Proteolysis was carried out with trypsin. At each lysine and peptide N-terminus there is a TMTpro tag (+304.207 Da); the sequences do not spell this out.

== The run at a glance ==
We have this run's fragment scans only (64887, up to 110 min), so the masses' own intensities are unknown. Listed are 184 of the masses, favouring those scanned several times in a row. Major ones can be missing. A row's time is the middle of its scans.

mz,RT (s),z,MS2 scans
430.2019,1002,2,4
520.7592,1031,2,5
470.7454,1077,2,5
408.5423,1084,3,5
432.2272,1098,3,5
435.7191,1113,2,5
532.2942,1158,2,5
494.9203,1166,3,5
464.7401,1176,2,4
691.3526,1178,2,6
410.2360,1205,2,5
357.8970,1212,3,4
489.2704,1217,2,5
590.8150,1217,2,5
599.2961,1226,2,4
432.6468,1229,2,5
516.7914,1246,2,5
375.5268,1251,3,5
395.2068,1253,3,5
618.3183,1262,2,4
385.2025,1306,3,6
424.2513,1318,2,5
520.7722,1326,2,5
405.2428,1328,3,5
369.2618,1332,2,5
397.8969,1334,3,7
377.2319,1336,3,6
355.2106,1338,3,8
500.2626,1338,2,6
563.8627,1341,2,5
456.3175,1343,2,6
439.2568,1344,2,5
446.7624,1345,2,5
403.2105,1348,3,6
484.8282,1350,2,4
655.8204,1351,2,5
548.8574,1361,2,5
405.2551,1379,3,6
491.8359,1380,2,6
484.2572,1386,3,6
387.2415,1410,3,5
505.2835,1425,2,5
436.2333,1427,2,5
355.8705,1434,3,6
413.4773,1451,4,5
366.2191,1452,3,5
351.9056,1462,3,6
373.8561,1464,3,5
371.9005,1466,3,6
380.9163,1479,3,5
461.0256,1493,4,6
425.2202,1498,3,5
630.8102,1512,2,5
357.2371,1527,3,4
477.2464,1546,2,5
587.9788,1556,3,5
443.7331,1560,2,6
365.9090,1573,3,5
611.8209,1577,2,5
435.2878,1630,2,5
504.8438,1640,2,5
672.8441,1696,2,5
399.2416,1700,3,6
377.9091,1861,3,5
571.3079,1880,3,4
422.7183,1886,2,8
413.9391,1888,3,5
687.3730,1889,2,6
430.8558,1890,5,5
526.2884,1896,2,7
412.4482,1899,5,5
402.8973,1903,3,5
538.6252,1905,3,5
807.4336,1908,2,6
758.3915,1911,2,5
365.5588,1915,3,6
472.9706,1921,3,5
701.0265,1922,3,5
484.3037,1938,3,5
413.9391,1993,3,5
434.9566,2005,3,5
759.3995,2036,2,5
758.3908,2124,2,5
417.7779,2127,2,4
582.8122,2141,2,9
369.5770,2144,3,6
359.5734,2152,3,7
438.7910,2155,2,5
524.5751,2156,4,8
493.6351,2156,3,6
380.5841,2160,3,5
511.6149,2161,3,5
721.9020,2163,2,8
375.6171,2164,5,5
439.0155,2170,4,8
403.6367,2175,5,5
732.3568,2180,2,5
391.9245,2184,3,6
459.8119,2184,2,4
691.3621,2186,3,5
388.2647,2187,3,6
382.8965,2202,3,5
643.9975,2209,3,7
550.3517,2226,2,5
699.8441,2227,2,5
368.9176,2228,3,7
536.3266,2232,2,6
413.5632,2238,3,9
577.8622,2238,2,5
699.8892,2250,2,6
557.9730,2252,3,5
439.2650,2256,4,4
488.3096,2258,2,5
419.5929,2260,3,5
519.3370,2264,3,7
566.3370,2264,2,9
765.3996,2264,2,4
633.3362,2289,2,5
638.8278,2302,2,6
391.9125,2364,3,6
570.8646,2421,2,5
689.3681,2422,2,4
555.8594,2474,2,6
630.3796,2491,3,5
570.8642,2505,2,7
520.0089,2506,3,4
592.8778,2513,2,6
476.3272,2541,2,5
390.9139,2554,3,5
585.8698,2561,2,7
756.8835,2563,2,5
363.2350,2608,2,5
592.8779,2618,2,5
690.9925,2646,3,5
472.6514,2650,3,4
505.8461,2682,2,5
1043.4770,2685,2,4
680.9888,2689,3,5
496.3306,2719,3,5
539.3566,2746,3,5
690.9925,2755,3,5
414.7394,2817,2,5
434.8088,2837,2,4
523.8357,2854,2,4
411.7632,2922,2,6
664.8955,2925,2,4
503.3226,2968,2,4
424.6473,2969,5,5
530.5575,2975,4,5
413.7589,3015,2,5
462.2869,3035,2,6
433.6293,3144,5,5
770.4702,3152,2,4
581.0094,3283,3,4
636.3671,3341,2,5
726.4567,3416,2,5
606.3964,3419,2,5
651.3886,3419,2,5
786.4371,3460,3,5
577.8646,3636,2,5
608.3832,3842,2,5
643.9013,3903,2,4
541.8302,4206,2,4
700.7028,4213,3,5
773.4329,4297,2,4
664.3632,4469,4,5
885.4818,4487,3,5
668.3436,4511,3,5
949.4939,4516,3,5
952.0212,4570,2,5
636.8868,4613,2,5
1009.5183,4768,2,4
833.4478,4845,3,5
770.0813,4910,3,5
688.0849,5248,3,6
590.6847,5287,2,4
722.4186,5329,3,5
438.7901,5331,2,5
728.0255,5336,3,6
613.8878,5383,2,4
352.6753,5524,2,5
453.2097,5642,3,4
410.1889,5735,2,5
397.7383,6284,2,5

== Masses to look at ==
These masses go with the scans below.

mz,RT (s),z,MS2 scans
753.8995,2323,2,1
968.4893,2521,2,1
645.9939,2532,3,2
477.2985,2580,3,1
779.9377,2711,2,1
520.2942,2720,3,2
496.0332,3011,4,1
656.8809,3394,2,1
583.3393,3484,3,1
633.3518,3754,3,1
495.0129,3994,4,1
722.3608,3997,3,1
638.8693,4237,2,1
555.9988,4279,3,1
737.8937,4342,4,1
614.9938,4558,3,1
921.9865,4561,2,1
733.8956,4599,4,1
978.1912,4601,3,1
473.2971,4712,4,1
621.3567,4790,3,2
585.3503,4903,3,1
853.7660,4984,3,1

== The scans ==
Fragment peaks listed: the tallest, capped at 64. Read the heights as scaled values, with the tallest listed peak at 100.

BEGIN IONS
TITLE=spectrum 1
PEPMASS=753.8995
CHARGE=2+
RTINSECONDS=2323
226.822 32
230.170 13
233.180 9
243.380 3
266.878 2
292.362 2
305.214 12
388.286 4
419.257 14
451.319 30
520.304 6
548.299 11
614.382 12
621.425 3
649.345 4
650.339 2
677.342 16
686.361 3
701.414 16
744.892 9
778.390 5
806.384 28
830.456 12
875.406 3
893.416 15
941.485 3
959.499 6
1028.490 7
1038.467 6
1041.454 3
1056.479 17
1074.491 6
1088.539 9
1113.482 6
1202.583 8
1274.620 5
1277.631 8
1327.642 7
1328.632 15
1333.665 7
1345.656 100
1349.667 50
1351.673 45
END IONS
Fragment matches: y1 = 451.319 | y2 = 614.382 | y3 = 701.414 | y4 = 830.456 | y5 = 959.499 | y6 = 1088.539 | b1 = 419.257 | b2 = 548.299 | b3 = 677.342 | b4 = 806.384 | b5 = 893.416 | b6 = 1056.479 | y5-H2O = 941.485 | b5-H2O = 875.406 | b6-H2O = 1038.467 | a2 = 520.304 | a3 = 649.345 | a4 = 778.390 | a6 = 1028.490 | parent-H2O^2+ = 744.892 | whole tag = 305.214
Leading candidate: NEEESYK
Posterior probability: 99%

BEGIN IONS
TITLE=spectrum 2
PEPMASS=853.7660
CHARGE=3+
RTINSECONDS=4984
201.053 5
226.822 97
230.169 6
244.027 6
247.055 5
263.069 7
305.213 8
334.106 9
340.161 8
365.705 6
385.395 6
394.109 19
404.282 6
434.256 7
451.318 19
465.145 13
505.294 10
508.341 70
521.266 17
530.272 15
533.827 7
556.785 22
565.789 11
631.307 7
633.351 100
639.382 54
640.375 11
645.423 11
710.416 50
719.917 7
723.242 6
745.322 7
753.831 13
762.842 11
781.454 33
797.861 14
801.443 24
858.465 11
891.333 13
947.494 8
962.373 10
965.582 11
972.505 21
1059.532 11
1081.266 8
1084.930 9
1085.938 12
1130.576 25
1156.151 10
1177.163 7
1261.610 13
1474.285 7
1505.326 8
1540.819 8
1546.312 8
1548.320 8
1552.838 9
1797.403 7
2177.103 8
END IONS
Fragment matches: y1 = 451.318 | y2 = 508.341 | y3 = 639.382 | y4 = 710.416 | y5 = 781.454 | y7 = 965.582 | b1 = 434.256 | b2 = 505.294 | b3 = 633.351 | b5 = 801.443 | b6 = 858.465 | b7 = 972.505 | b8 = 1059.532 | b9 = 1130.576 | b10 = 1261.610 | internal-M[Oxidation]D = 263.069 | internal-M[Oxidation]DA = 334.106 | internal-PAGN = 340.161 | internal-MM[Oxidation]D = 394.109 | internal-AMM[Oxidation]D = 465.145 | whole tag = 305.213
Leading candidate: EAQPAGNSAMM[Oxidation]DALAAAMGK
Posterior probability: 95%

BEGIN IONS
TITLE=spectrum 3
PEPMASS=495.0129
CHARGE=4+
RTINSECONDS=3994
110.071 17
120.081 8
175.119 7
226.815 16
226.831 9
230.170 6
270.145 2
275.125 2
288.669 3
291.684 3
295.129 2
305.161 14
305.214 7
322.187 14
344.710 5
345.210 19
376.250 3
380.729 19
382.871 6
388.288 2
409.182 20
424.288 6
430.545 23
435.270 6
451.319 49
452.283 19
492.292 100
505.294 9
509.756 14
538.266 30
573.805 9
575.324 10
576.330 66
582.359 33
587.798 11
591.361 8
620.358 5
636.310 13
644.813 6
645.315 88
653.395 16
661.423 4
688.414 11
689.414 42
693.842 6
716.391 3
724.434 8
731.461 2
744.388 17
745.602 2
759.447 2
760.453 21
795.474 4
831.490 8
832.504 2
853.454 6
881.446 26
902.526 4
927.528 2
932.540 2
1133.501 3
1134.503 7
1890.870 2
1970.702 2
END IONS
Fragment matches: y1 = 175.119 | y2 = 322.187 | y3 = 435.270 | y4 = 492.292 | y5 = 591.361 | y6 = 688.414 | y6^2+ = 344.710 | b1 = 452.283 | b3 = 744.388 | b4 = 881.446 | b5^2+ = 509.756 | b6^2+ = 538.266 | b7^2+ = 587.798 | b8^2+ = 645.315 | b8^3+ = 430.545 | b9^2+ = 693.842 | y2-NH3 = 305.161 | b8-H2O^2+ = 636.310 | a1 = 424.288 | a3 = 716.391 | a4 = 853.454 | internal-HH = 275.125 | internal-HGVD = 409.182 | imm. H = 110.071 | imm. F = 120.081 | whole tag = 305.214
Leading candidate: FYEHHGVDPVGIFR
Posterior probability: 99%
Another precursor seems to contribute: AEAIAAAMK/3 at m/z 495.30, with y1 = 451.319 | b2 = 505.294 | b3 = 576.330 | y2 = 582.359 | y3 = 653.395 | b4 = 689.414 | y4 = 724.434 | b5 = 760.453 | y5 = 795.474 | b6 = 831.490 | b7 = 902.526

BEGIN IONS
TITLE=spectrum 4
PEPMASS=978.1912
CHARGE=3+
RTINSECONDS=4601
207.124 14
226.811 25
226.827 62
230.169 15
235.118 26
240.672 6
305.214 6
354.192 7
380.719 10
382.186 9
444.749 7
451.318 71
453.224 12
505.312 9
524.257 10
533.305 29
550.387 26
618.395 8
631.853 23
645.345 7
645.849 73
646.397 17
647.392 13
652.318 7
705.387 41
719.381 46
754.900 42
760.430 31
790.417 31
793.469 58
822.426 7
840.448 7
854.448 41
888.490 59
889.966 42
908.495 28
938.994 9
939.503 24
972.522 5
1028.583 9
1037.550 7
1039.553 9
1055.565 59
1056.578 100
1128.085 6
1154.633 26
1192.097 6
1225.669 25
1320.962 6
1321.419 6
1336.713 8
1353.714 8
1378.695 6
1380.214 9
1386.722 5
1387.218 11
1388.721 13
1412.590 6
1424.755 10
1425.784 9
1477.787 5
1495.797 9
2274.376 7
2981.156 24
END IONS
Fragment matches: y1 = 451.318 | y2 = 550.387 | y5 = 793.469 | y6 = 908.495 | y7 = 1055.565 | y8 = 1154.633 | y9 = 1225.669 | y11 = 1424.755 | y12 = 1495.797 | y15^2+ = 938.994 | b2 = 533.305 | b4 = 760.430 | b5 = 888.490 | b7 = 1056.578 | b9^2+ = 645.849 | b10^2+ = 719.381 | b11^2+ = 754.900 | b12^2+ = 790.417 | b13^2+ = 854.448 | b14^2+ = 889.966 | b15^2+ = 939.503 | b20^2+ = 1192.097 | y7-H2O = 1037.550 | y12-H2O = 1477.787 | b7-NH3 = 1039.553 | a2 = 505.312 | a3 = 618.395 | a7 = 1028.583 | parent-NH3^3+ = 972.522 | internal-PH-CO = 207.124 | internal-PH = 235.118 | internal-PHF = 382.186 | internal-APHF = 453.224 | internal-PHFAA = 524.257 | internal-PHFAAQ = 652.318 | whole tag = 305.214
Leading candidate: PMINQPAPHFAAQAVFDGGEVK
Posterior probability: 99%

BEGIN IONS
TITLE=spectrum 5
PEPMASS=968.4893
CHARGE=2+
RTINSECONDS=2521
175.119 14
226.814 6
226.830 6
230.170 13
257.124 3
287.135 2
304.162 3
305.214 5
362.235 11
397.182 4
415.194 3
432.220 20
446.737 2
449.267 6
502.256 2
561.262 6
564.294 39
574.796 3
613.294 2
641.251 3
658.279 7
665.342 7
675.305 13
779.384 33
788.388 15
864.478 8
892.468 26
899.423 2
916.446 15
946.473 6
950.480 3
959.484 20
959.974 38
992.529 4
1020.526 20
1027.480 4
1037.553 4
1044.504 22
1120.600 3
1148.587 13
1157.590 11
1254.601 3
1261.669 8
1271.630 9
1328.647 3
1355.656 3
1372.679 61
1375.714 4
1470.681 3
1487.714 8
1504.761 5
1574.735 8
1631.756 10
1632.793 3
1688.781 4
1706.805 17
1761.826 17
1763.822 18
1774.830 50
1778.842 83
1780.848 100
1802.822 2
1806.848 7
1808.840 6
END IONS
Fragment matches: y1 = 175.119 | y2 = 304.162 | y3 = 432.220 | y4 = 561.262 | y5 = 675.305 | y6 = 788.388 | y7 = 916.446 | y8 = 1044.504 | y9 = 1157.590 | y10 = 1271.630 | y11 = 1372.679 | y12 = 1487.714 | y13 = 1574.735 | b1 = 362.235 | b2 = 449.267 | b3 = 564.294 | b4 = 665.342 | b5 = 779.384 | b6 = 892.468 | b7 = 1020.526 | b8 = 1148.587 | b9 = 1261.669 | b10 = 1375.714 | b11 = 1504.761 | y2-NH3 = 287.135 | y3-NH3 = 415.194 | y5-NH3 = 658.279 | y7-NH3 = 899.423 | y8-NH3 = 1027.480 | y10-NH3 = 1254.601 | y11-NH3 = 1355.656 | y12-NH3 = 1470.681 | a6 = 864.478 | a7 = 992.529 | parent-H2O^2+ = 959.484 | parent-NH3^2+ = 959.974 | internal-QQ = 257.124 | whole tag = 305.214
Leading candidate: GSDTNIQQLNEQER
Posterior probability: 99%

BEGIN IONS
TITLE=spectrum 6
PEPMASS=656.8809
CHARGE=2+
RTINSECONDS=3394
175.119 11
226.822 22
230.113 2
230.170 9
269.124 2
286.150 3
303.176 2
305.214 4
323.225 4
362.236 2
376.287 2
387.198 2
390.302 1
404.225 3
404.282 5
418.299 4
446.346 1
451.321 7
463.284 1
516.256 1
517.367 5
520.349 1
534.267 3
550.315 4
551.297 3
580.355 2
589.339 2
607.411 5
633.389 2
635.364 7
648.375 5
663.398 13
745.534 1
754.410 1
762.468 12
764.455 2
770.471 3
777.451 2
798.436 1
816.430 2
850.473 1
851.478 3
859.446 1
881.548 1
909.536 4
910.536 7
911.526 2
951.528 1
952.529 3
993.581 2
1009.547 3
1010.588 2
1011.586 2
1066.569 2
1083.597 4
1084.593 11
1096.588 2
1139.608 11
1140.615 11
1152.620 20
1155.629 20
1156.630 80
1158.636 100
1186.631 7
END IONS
Fragment matches: y1 = 175.119 | y2 = 303.176 | y3 = 404.225 | y4 = 551.297 | y7 = 850.473 | y8 = 951.528 | b1 = 362.236 | b2 = 463.284 | b3 = 550.315 | b4 = 663.398 | b5 = 762.468 | b6 = 909.536 | b7 = 1010.588 | y2-NH3 = 286.150 | y3-NH3 = 387.198 | y4-NH3 = 534.267 | whole tag = 305.214 | b7 isotope = 1011.586
Leading candidate: GTSLVFTQR
Posterior probability: 99%

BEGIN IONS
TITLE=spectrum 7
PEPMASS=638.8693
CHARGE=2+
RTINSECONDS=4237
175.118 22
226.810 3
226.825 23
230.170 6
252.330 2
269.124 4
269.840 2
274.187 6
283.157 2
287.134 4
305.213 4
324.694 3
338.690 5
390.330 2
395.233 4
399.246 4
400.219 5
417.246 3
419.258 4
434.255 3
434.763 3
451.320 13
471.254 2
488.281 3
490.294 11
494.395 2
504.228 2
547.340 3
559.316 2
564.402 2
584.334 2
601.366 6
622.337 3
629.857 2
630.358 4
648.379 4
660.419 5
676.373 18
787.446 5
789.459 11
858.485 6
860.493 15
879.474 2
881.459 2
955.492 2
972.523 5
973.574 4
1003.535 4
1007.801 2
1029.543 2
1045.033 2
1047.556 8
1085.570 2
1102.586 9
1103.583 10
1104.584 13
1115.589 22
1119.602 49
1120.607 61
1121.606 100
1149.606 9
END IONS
Fragment matches: y1 = 175.118 | y3 = 417.246 | y4 = 488.281 | y5 = 601.366 | y6 = 787.446 | y7 = 858.485 | b1 = 419.258 | b2 = 490.294 | b3 = 676.373 | b4 = 789.459 | b5 = 860.493 | b6 = 973.574 | y2-NH3 = 287.134 | y3-NH3 = 400.219 | y4-NH3 = 471.254 | y5-NH3 = 584.334 | a3 = 648.379 | parent-H2O^2+ = 629.857 | parent-NH3^2+ = 630.358 | whole tag = 305.213
Leading candidate: NAWLALER
Posterior probability: 99%

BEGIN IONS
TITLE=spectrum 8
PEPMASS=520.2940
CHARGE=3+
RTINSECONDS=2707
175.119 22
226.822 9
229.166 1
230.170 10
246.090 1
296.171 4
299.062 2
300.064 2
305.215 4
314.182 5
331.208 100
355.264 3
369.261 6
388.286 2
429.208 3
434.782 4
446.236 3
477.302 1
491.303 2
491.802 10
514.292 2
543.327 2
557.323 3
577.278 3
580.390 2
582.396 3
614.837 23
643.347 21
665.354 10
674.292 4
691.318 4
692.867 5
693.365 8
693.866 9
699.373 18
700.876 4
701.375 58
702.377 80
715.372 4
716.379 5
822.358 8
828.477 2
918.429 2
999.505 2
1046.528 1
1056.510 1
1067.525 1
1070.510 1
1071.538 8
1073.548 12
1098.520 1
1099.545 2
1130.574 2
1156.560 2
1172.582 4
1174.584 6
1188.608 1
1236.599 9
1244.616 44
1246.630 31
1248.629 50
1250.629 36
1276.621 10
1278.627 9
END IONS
Fragment matches: y1 = 175.119 | y3 = 331.208 | y4 = 446.236 | y5 = 577.278 | y6 = 691.318 | y7 = 822.358 | b1^2+ = 369.261 | b2^2+ = 434.782 | b3^2+ = 491.802 | b4^2+ = 557.323 | b5^2+ = 614.837 | b6^2+ = 643.347 | y3-NH3 = 314.182 | y4-NH3 = 429.208 | y6-NH3 = 674.292 | parent-H2O^3+ = 514.292 | whole tag = 305.215
Leading candidate: KMNMDGVR
Posterior probability: 99%

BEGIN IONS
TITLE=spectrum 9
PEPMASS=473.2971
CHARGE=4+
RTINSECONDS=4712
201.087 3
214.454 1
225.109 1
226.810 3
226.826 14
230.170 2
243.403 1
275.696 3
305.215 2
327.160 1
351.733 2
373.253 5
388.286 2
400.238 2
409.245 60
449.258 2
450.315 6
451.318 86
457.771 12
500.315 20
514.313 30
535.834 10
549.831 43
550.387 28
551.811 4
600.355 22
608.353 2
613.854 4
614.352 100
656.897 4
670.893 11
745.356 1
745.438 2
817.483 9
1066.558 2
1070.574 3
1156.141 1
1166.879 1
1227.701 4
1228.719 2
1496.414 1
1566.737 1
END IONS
Fragment matches: y1 = 451.318 | y2 = 550.387 | y2^2+ = 275.696 | b3^2+ = 351.733 | b4 = 817.483 | b4^2+ = 409.245 | b5^2+ = 457.771 | b6^2+ = 514.313 | b7^2+ = 549.831 | b8 = 1227.701 | b8^2+ = 614.352 | b9^2+ = 670.893 | b4-H2O^2+ = 400.238 | b5-NH3^2+ = 449.258 | internal-AE = 201.087 | whole tag = 305.215
Leading candidate: RLQDPLAELVK
Posterior probability: 99%

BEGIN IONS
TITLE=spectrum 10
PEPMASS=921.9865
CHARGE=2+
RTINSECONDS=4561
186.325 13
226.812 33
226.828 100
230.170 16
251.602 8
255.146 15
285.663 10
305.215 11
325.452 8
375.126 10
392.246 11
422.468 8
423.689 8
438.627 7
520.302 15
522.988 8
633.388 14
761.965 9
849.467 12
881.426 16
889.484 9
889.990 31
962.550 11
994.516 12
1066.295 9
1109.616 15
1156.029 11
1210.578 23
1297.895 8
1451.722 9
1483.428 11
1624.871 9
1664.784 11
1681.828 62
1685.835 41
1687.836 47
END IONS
Fragment matches: y7 = 881.426 | y8 = 994.516 | y10 = 1210.578 | y12 = 1451.722 | b1 = 392.246 | b2 = 520.302 | b3 = 633.388 | b5 = 849.467 | b6 = 962.550 | b7 = 1109.616 | y2-NH3 = 255.146 | whole tag = 305.215
Leading candidate: SQISEIFANYNPR
Posterior probability: 99%

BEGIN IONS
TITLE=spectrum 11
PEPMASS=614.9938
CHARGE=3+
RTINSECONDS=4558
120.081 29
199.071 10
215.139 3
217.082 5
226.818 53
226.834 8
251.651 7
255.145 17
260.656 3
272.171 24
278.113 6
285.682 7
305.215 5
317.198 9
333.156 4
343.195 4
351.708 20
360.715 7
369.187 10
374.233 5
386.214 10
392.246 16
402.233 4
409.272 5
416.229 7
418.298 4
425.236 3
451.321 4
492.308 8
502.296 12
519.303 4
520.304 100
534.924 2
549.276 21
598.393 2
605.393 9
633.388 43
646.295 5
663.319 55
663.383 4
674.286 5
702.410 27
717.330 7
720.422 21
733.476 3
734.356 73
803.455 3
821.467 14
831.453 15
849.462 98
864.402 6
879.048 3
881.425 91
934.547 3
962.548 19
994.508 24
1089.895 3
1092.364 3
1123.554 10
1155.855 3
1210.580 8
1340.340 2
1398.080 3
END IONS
Same neutral mass as scan 10, in a different charge state and at about the same time. Recurring here: that scan's b1, b2, b3, b5, b6, y7, y8 and y10.
Fragment matches: y2 = 272.171 | y3 = 386.214 | y4 = 549.276 | y5 = 663.319 | y6 = 734.356 | y7 = 881.425 | y8 = 994.508 | y9 = 1123.554 | y10 = 1210.580 | b1 = 392.246 | b2 = 520.304 | b3 = 633.388 | b4 = 720.422 | b5 = 849.462 | b6 = 962.548 | y2-NH3 = 255.145 | y3-NH3 = 369.187 | y5-NH3 = 646.295 | y6-NH3 = 717.330 | y7-NH3 = 864.402 | b2-H2O = 502.296 | b4-H2O = 702.410 | b5-H2O = 831.453 | a2 = 492.308 | a3 = 605.393 | a5 = 821.467 | a6 = 934.547 | internal-SE-H2O = 199.071 | internal-SE = 217.082 | internal-NY = 278.113 | internal-FAN = 333.156 | imm. F = 120.081 | whole tag = 305.215
Leading candidate: SQISEIFANYNPR
Posterior probability: 99%

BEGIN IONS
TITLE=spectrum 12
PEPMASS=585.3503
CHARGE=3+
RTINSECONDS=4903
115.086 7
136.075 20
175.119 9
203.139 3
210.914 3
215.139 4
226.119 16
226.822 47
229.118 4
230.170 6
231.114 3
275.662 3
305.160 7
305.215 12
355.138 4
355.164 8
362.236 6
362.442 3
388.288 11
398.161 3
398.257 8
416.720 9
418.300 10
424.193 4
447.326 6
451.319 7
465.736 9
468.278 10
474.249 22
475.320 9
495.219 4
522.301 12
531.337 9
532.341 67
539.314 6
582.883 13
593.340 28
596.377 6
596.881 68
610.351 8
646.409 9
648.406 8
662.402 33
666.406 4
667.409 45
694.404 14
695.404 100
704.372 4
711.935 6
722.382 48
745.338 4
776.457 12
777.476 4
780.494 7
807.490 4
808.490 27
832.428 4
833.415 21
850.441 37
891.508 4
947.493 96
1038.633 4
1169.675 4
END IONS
Fragment matches: y2 = 203.139 | b1 = 418.300 | b3 = 646.409 | b5^2+ = 596.881 | b6^2+ = 662.402 | b7^2+ = 711.935 | b8^2+ = 776.457 | whole tag = 305.215
Leading candidate: LIDNKMVELA
Posterior probability: 75%
Another precursor seems to contribute: GIGYLPQEASIFR/3 at m/z 585.66, with y1 = 175.119 | b2 = 475.320 | y4 = 522.301 | b3 = 532.341 | y5 = 593.340 | b4 = 695.404 | y6 = 722.382 | b5 = 808.490 | y7 = 850.441 | y8 = 947.493

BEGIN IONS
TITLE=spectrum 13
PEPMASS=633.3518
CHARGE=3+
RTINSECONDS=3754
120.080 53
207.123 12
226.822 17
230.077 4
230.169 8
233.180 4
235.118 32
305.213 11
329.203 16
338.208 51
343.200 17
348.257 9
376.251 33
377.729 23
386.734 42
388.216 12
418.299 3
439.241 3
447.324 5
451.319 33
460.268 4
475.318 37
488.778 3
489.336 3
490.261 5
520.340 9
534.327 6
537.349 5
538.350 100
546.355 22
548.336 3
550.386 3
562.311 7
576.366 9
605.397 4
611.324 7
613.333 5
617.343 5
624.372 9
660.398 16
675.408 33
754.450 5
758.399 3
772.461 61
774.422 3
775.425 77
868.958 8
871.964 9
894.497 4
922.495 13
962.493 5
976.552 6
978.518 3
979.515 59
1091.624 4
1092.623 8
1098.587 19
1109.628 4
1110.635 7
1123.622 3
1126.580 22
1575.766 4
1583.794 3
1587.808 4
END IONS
Fragment matches: y1 = 451.319 | y2 = 538.350 | y3 = 675.408 | y3^2+ = 338.208 | y4 = 772.461 | y4^2+ = 386.734 | y5^2+ = 460.268 | y6 = 976.552 | y6^2+ = 488.778 | y7 = 1123.622 | y7^2+ = 562.311 | b1 = 376.251 | b2 = 475.318 | b3 = 546.355 | b4 = 660.398 | b5 = 775.425 | b6 = 922.495 | b7 = 979.515 | b8 = 1126.580 | y2-H2O = 520.340 | y3-H2O^2+ = 329.203 | y4-H2O = 754.450 | y4-H2O^2+ = 377.729 | b5-NH3 = 758.399 | b7-NH3 = 962.493 | a1 = 348.257 | a2 = 447.324 | a6 = 894.497 | a8 = 1098.587 | internal-PH-CO = 207.123 | internal-ND = 230.077 | internal-PH = 235.118 | imm. F = 120.080 | whole tag = 305.213
Leading candidate: AVANDFGFPHSK
Posterior probability: 99%

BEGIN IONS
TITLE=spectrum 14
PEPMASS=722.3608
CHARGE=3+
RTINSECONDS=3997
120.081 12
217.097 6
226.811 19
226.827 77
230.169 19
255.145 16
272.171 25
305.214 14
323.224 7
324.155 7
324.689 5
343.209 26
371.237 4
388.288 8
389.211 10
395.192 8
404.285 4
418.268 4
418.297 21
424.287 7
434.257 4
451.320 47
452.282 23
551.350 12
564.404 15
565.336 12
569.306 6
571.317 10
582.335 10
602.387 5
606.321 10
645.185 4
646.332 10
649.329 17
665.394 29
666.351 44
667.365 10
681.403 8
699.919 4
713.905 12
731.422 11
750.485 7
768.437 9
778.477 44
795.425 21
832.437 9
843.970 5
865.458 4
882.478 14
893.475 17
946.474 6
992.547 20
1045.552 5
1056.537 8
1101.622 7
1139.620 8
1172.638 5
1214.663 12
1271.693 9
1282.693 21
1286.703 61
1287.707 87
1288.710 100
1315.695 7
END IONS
Fragment matches: y2 = 272.171 | y3 = 371.237 | y5 = 646.332 | y7 = 832.437 | y8 = 946.474 | b1 = 418.297 | b2 = 565.336 | b4 = 795.425 | b6 = 1056.537 | y2-NH3 = 255.145 | y5-CH4SO = 582.335 | y6-CH4SO = 681.403 | y7-CH4SO = 768.437 | y8-CH4SO = 882.478 | b4-CH4SO = 731.422 | imm. F = 120.081 | whole tag = 305.214
Leading candidate: LM[Oxidation]TEFNYNSVM[Oxidation]QVPR
Posterior probability: 90%
Another precursor seems to contribute: FVNLPPEAPR/2 at m/z 722.42, with y3 = 343.209 | b2 = 551.350 | y5 = 569.306 | b3 = 665.394 | y6 = 666.351 | b4 = 778.477 | y9 = 992.547 | b7 = 1101.622

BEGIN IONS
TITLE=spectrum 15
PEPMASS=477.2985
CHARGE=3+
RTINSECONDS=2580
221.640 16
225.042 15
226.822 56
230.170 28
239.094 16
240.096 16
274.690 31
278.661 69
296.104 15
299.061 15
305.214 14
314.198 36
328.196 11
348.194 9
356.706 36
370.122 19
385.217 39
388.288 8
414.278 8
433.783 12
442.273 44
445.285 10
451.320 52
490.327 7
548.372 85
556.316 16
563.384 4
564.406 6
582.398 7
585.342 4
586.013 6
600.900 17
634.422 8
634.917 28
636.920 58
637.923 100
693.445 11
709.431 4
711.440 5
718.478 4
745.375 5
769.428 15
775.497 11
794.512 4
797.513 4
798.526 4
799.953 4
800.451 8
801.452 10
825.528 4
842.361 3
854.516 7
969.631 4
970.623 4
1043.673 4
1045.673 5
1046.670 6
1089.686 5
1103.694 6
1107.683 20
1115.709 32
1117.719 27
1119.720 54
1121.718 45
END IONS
Fragment matches: y1 = 451.320 | y2 = 548.372 | y2^2+ = 274.690 | y4 = 718.478 | y5 = 775.497 | b1 = 442.273 | b1^2+ = 221.640 | b2 = 556.316 | b2^2+ = 278.661 | b3^2+ = 328.196 | b4^2+ = 356.706 | b5 = 769.428 | b5^2+ = 385.217 | b4-NH3^2+ = 348.194 | a1 = 414.278 | whole tag = 305.214
Leading candidate: HNVGGLPK
Posterior probability: 99%

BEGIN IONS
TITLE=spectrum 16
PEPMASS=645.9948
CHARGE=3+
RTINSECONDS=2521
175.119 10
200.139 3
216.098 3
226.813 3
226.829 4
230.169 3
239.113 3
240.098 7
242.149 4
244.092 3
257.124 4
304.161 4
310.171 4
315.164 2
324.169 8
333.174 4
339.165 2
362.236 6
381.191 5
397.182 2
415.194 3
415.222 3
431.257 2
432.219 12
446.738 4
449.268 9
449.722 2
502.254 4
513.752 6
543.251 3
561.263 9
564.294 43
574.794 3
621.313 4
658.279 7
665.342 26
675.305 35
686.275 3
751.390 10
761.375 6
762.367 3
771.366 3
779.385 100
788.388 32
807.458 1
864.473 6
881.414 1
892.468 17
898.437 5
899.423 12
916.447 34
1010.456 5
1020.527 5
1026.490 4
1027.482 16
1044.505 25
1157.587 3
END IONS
The same neutral mass as scan 5, in a different charge state and at about the same time. Shared peaks include scan 5's y2, y3, y4, y5, y6, y7, y8 and y9.
Fragment matches: y1 = 175.119 | y2 = 304.161 | y3 = 432.219 | y4 = 561.263 | y5 = 675.305 | y6 = 788.388 | y7 = 916.447 | y8 = 1044.505 | y9 = 1157.587 | b1 = 362.236 | b2 = 449.268 | b3 = 564.294 | b4 = 665.342 | b5 = 779.385 | b6 = 892.468 | b7 = 1020.527 | y3-NH3 = 415.194 | y4-H2O = 543.251 | y5-NH3 = 658.279 | y6-NH3 = 771.366 | y7-H2O = 898.437 | y7-NH3 = 899.423 | y7-H2O^2+ = 449.722 | y8-H2O = 1026.490 | y8-NH3 = 1027.482 | y8-H2O^2+ = 513.752 | b2-H2O = 431.257 | b5-H2O = 761.375 | a5 = 751.390 | a6 = 864.473 | internal-TN = 216.098 | internal-IQ = 242.149 | internal-NE = 244.092 | internal-QQ = 257.124
Leading candidate: GSDTNIQQLNEQER
Posterior probability: 99%

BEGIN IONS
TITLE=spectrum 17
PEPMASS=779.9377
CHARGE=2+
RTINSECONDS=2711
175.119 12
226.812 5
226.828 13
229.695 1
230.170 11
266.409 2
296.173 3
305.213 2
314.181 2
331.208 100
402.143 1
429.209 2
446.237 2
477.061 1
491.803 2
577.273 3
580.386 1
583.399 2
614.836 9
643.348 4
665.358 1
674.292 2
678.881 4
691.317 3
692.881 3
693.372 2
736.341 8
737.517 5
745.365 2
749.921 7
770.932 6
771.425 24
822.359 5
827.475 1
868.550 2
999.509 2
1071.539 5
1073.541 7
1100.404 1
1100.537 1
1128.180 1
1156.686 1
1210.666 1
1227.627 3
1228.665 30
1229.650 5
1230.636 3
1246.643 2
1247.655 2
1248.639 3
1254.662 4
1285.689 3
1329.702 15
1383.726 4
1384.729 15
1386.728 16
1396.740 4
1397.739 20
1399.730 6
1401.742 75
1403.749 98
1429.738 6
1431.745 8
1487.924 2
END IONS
Same neutral mass as scan 8, in a different charge state and at about the same time. Recurring here: scan 8's b5^2+, b6^2+, y1, y3, y4, y5, y6 and y7.
Fragment matches: y1 = 175.119 | y3 = 331.208 | y4 = 446.237 | y5 = 577.273 | y6 = 691.317 | y7 = 822.359 | b1 = 737.517 | b2 = 868.550 | b5 = 1228.665 | b5^2+ = 614.836 | b6 = 1285.689 | b6^2+ = 643.348 | b7^2+ = 692.881 | y3-NH3 = 314.181 | y4-NH3 = 429.209 | y6-NH3 = 674.292 | b5-H2O = 1210.666 | parent-H2O^2+ = 770.932 | parent-NH3^2+ = 771.425 | whole tag = 305.213
Leading candidate: KMNMDGVR
Posterior probability: 99%

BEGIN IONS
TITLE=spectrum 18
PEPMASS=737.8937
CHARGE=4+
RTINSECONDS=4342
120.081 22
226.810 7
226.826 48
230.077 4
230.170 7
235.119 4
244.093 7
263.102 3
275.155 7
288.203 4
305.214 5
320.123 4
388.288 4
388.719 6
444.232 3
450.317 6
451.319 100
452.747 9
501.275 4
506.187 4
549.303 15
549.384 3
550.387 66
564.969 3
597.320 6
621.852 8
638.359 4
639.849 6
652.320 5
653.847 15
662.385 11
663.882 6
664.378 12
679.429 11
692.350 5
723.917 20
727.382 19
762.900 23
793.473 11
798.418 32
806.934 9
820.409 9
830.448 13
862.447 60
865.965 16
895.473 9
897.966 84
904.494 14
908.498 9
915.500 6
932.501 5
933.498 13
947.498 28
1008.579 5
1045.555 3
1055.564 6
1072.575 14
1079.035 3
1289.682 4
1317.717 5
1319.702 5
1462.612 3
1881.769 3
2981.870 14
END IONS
Against scan 4, this peptide measures about 15.99 Da heavier. The peaks in common include scan 4's y1, y2, y5, y6 and y7. Shifted by that mass, divided by the ion's charge: scan 4's b2 to 549.303, b5 to 904.494, b7 to 1072.575, b9^2+ to 653.847, b10^2+ to 727.382.
Fragment matches: y1 = 451.319 | y2 = 550.387 | y3 = 679.429 | y5 = 793.473 | y6 = 908.498 | y7 = 1055.564 | b2 = 549.303 | b3 = 662.385 | b5 = 904.494 | b7 = 1072.575 | b9^2+ = 653.847 | b10^2+ = 727.382 | b11^2+ = 762.900 | b12^2+ = 798.418 | b13^2+ = 862.447 | b14^2+ = 897.966 | b15^2+ = 947.498 | b7-CH4SO = 1008.579 | internal-DGG = 230.077 | internal-PH = 235.119 | internal-GGE = 244.093 | internal-FD = 263.102 | internal-FDG = 320.123 | internal-PHFAAQ = 652.320 | imm. F = 120.081 | whole tag = 305.214
Leading candidate: PM[Oxidation]INQPAPHFAAQAVFDGGEVK
Posterior probability: 99%

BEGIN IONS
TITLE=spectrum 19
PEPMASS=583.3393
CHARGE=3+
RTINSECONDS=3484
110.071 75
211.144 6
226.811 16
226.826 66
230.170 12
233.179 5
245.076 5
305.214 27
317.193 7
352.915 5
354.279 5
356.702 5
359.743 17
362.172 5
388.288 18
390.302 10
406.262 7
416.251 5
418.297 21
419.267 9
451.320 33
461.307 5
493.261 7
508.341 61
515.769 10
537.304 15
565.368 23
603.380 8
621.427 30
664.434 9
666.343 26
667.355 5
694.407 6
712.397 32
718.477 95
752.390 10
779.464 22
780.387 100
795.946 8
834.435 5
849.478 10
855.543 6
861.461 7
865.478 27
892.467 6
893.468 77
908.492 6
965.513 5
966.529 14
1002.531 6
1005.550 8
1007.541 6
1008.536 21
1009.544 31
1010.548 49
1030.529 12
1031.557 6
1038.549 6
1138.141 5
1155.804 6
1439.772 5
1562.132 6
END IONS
Fragment matches: y1 = 451.320 | y2 = 508.341 | y3 = 621.427 | y4 = 718.477 | y4^2+ = 359.743 | y5 = 855.543 | b1 = 406.262 | b2 = 537.304 | b3 = 666.343 | b4 = 780.387 | b5 = 893.468 | b6 = 1030.529 | b6^2+ = 515.769 | a4 = 752.390 | a5 = 865.478 | a6 = 1002.531 | internal-PL = 211.144 | imm. H = 110.071 | whole tag = 305.214
Leading candidate: TMENLHPLGK
Posterior probability: 99%

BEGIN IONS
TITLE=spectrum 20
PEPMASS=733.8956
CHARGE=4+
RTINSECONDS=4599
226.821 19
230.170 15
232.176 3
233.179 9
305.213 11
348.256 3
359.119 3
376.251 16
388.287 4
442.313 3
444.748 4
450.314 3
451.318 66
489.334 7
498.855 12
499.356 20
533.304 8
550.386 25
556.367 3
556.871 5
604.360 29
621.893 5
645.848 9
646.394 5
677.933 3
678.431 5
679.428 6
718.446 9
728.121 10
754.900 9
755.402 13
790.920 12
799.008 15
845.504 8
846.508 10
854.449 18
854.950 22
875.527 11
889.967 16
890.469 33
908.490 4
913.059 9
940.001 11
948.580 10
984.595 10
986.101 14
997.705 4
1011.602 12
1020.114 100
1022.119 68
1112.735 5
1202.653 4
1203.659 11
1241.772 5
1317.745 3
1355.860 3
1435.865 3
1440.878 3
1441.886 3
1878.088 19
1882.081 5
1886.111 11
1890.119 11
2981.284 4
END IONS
Same neutral mass as scan 4, in a different charge state and at about the same time. The peaks in common include scan 4's b2, b9^2+, b11^2+, b13^2+, b14^2+, y1, y2 and y6.
Fragment matches: y1 = 451.318 | y2 = 550.386 | y3 = 679.428 | y6 = 908.490 | y14^2+ = 890.469 | b2 = 533.304 | b3 = 646.394 | b9^2+ = 645.848 | b11^2+ = 754.900 | b13^2+ = 854.449 | b14^2+ = 889.967 | internal-DGGE = 359.119 | whole tag = 305.213 | b11^2+ isotope = 755.402 | b13^2+ isotope = 854.950
Leading candidate: PMINQPAPHFAAQAVFDGGEVK
Posterior probability: 99%

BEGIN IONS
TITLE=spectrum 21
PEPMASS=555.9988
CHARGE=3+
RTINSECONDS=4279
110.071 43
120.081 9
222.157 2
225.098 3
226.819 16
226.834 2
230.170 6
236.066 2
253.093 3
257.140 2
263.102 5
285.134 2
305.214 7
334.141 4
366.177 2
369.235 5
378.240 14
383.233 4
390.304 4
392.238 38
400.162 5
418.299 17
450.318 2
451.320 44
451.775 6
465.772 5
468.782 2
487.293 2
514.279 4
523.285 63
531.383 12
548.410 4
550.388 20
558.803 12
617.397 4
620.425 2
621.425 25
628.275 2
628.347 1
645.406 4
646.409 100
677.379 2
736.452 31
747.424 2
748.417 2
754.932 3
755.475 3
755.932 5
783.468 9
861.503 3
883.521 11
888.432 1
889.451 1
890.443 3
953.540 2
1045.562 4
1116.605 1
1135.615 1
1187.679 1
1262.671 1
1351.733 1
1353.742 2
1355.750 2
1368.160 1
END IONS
Fragment matches: y1 = 451.320 | y2 = 550.388 | y3 = 621.425 | y4 = 736.452 | y5 = 883.521 | y7 = 1135.615 | b1 = 418.299 | b2 = 531.383 | b3 = 646.409 | b4 = 783.468 | b4^2+ = 392.238 | b5^2+ = 465.772 | b6 = 1045.562 | b6^2+ = 523.285 | b7 = 1116.605 | b7^2+ = 558.803 | b4-H2O^2+ = 383.233 | b6-H2O^2+ = 514.279 | a1 = 390.304 | a4 = 755.475 | internal-DH-CO = 225.098 | internal-DH = 253.093 | internal-HF-CO = 257.140 | internal-FD = 263.102 | internal-HF = 285.134 | internal-FDA = 334.141 | internal-LDH = 366.177 | internal-DHF = 400.162 | imm. H = 110.071 | imm. F = 120.081 | whole tag = 305.214
Leading candidate: ILDHFDAVK
Posterior probability: 99%

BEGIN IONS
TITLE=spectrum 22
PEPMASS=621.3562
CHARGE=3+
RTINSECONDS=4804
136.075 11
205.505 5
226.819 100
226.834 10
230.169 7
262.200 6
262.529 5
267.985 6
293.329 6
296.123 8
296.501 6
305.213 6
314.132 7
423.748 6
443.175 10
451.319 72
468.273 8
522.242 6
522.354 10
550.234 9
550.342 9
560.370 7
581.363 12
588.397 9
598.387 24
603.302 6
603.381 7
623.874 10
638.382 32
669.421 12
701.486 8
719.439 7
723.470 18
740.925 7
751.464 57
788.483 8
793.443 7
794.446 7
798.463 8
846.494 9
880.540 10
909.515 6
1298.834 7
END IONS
Fragment matches: y1 = 451.319 | y2 = 598.387 | y3 = 669.421 | y4 = 798.463 | b1 = 468.273 | b2 = 581.363 | b3 = 638.382 | b4 = 751.464 | a4 = 723.470 | internal-PSE-H2O = 296.123 | internal-PSE = 314.132 | internal-PSEE = 443.175 | imm. Y = 136.075 | whole tag = 305.213
Leading candidate: YLGLPSEEAFK
Posterior probability: 99%

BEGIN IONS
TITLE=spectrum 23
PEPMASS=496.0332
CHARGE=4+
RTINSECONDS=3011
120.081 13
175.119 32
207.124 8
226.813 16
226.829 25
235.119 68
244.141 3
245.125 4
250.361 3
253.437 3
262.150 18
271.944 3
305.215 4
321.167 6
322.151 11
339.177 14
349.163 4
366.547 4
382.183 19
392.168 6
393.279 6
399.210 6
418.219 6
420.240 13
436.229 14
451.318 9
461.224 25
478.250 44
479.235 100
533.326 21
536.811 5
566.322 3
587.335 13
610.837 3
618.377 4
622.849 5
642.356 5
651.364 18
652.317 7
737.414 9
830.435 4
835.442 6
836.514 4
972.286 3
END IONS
Fragment matches: y1 = 451.318 | y6^2+ = 536.811 | y7^2+ = 587.335 | y8^2+ = 622.849 | y9^2+ = 651.364 | b1 = 420.240 | b2 = 533.326 | b4 = 737.414 | y9-H2O^2+ = 642.356 | imm. F = 120.081 | whole tag = 305.215
Leading candidate: DLFGATAQRHEK
Posterior probability: 99%

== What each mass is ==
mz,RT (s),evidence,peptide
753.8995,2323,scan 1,NEEESYK
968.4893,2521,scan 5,GSDTNIQQLNEQER
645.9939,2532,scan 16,GSDTNIQQLNEQER
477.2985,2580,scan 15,HNVGGLPK
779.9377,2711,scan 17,KMNMDGVR
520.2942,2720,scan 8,KMNMDGVR
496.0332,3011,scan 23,DLFGATAQRHEK
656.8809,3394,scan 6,GTSLVFTQR
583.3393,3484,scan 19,TMENLHPLGK
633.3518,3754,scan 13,AVANDFGFPHSK
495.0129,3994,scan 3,FYEHHGVDPVGIFR
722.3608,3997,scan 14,LM[Oxidation]TEFNYNSVM[Oxidation]QVPR
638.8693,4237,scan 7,NAWLALER
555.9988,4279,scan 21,ILDHFDAVK
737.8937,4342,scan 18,PM[Oxidation]INQPAPHFAAQAVFDGGEVK
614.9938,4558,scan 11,SQISEIFANYNPR
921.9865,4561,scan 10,SQISEIFANYNPR
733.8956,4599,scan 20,PMINQPAPHFAAQAVFDGGEVK
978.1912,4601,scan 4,PMINQPAPHFAAQAVFDGGEVK
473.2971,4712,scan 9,RLQDPLAELVK
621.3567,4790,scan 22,YLGLPSEEAFK
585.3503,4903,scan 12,LIDNKMVELA (uncertain)
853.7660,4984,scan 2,EAQPAGNSAMM[Oxidation]DALAAAMGK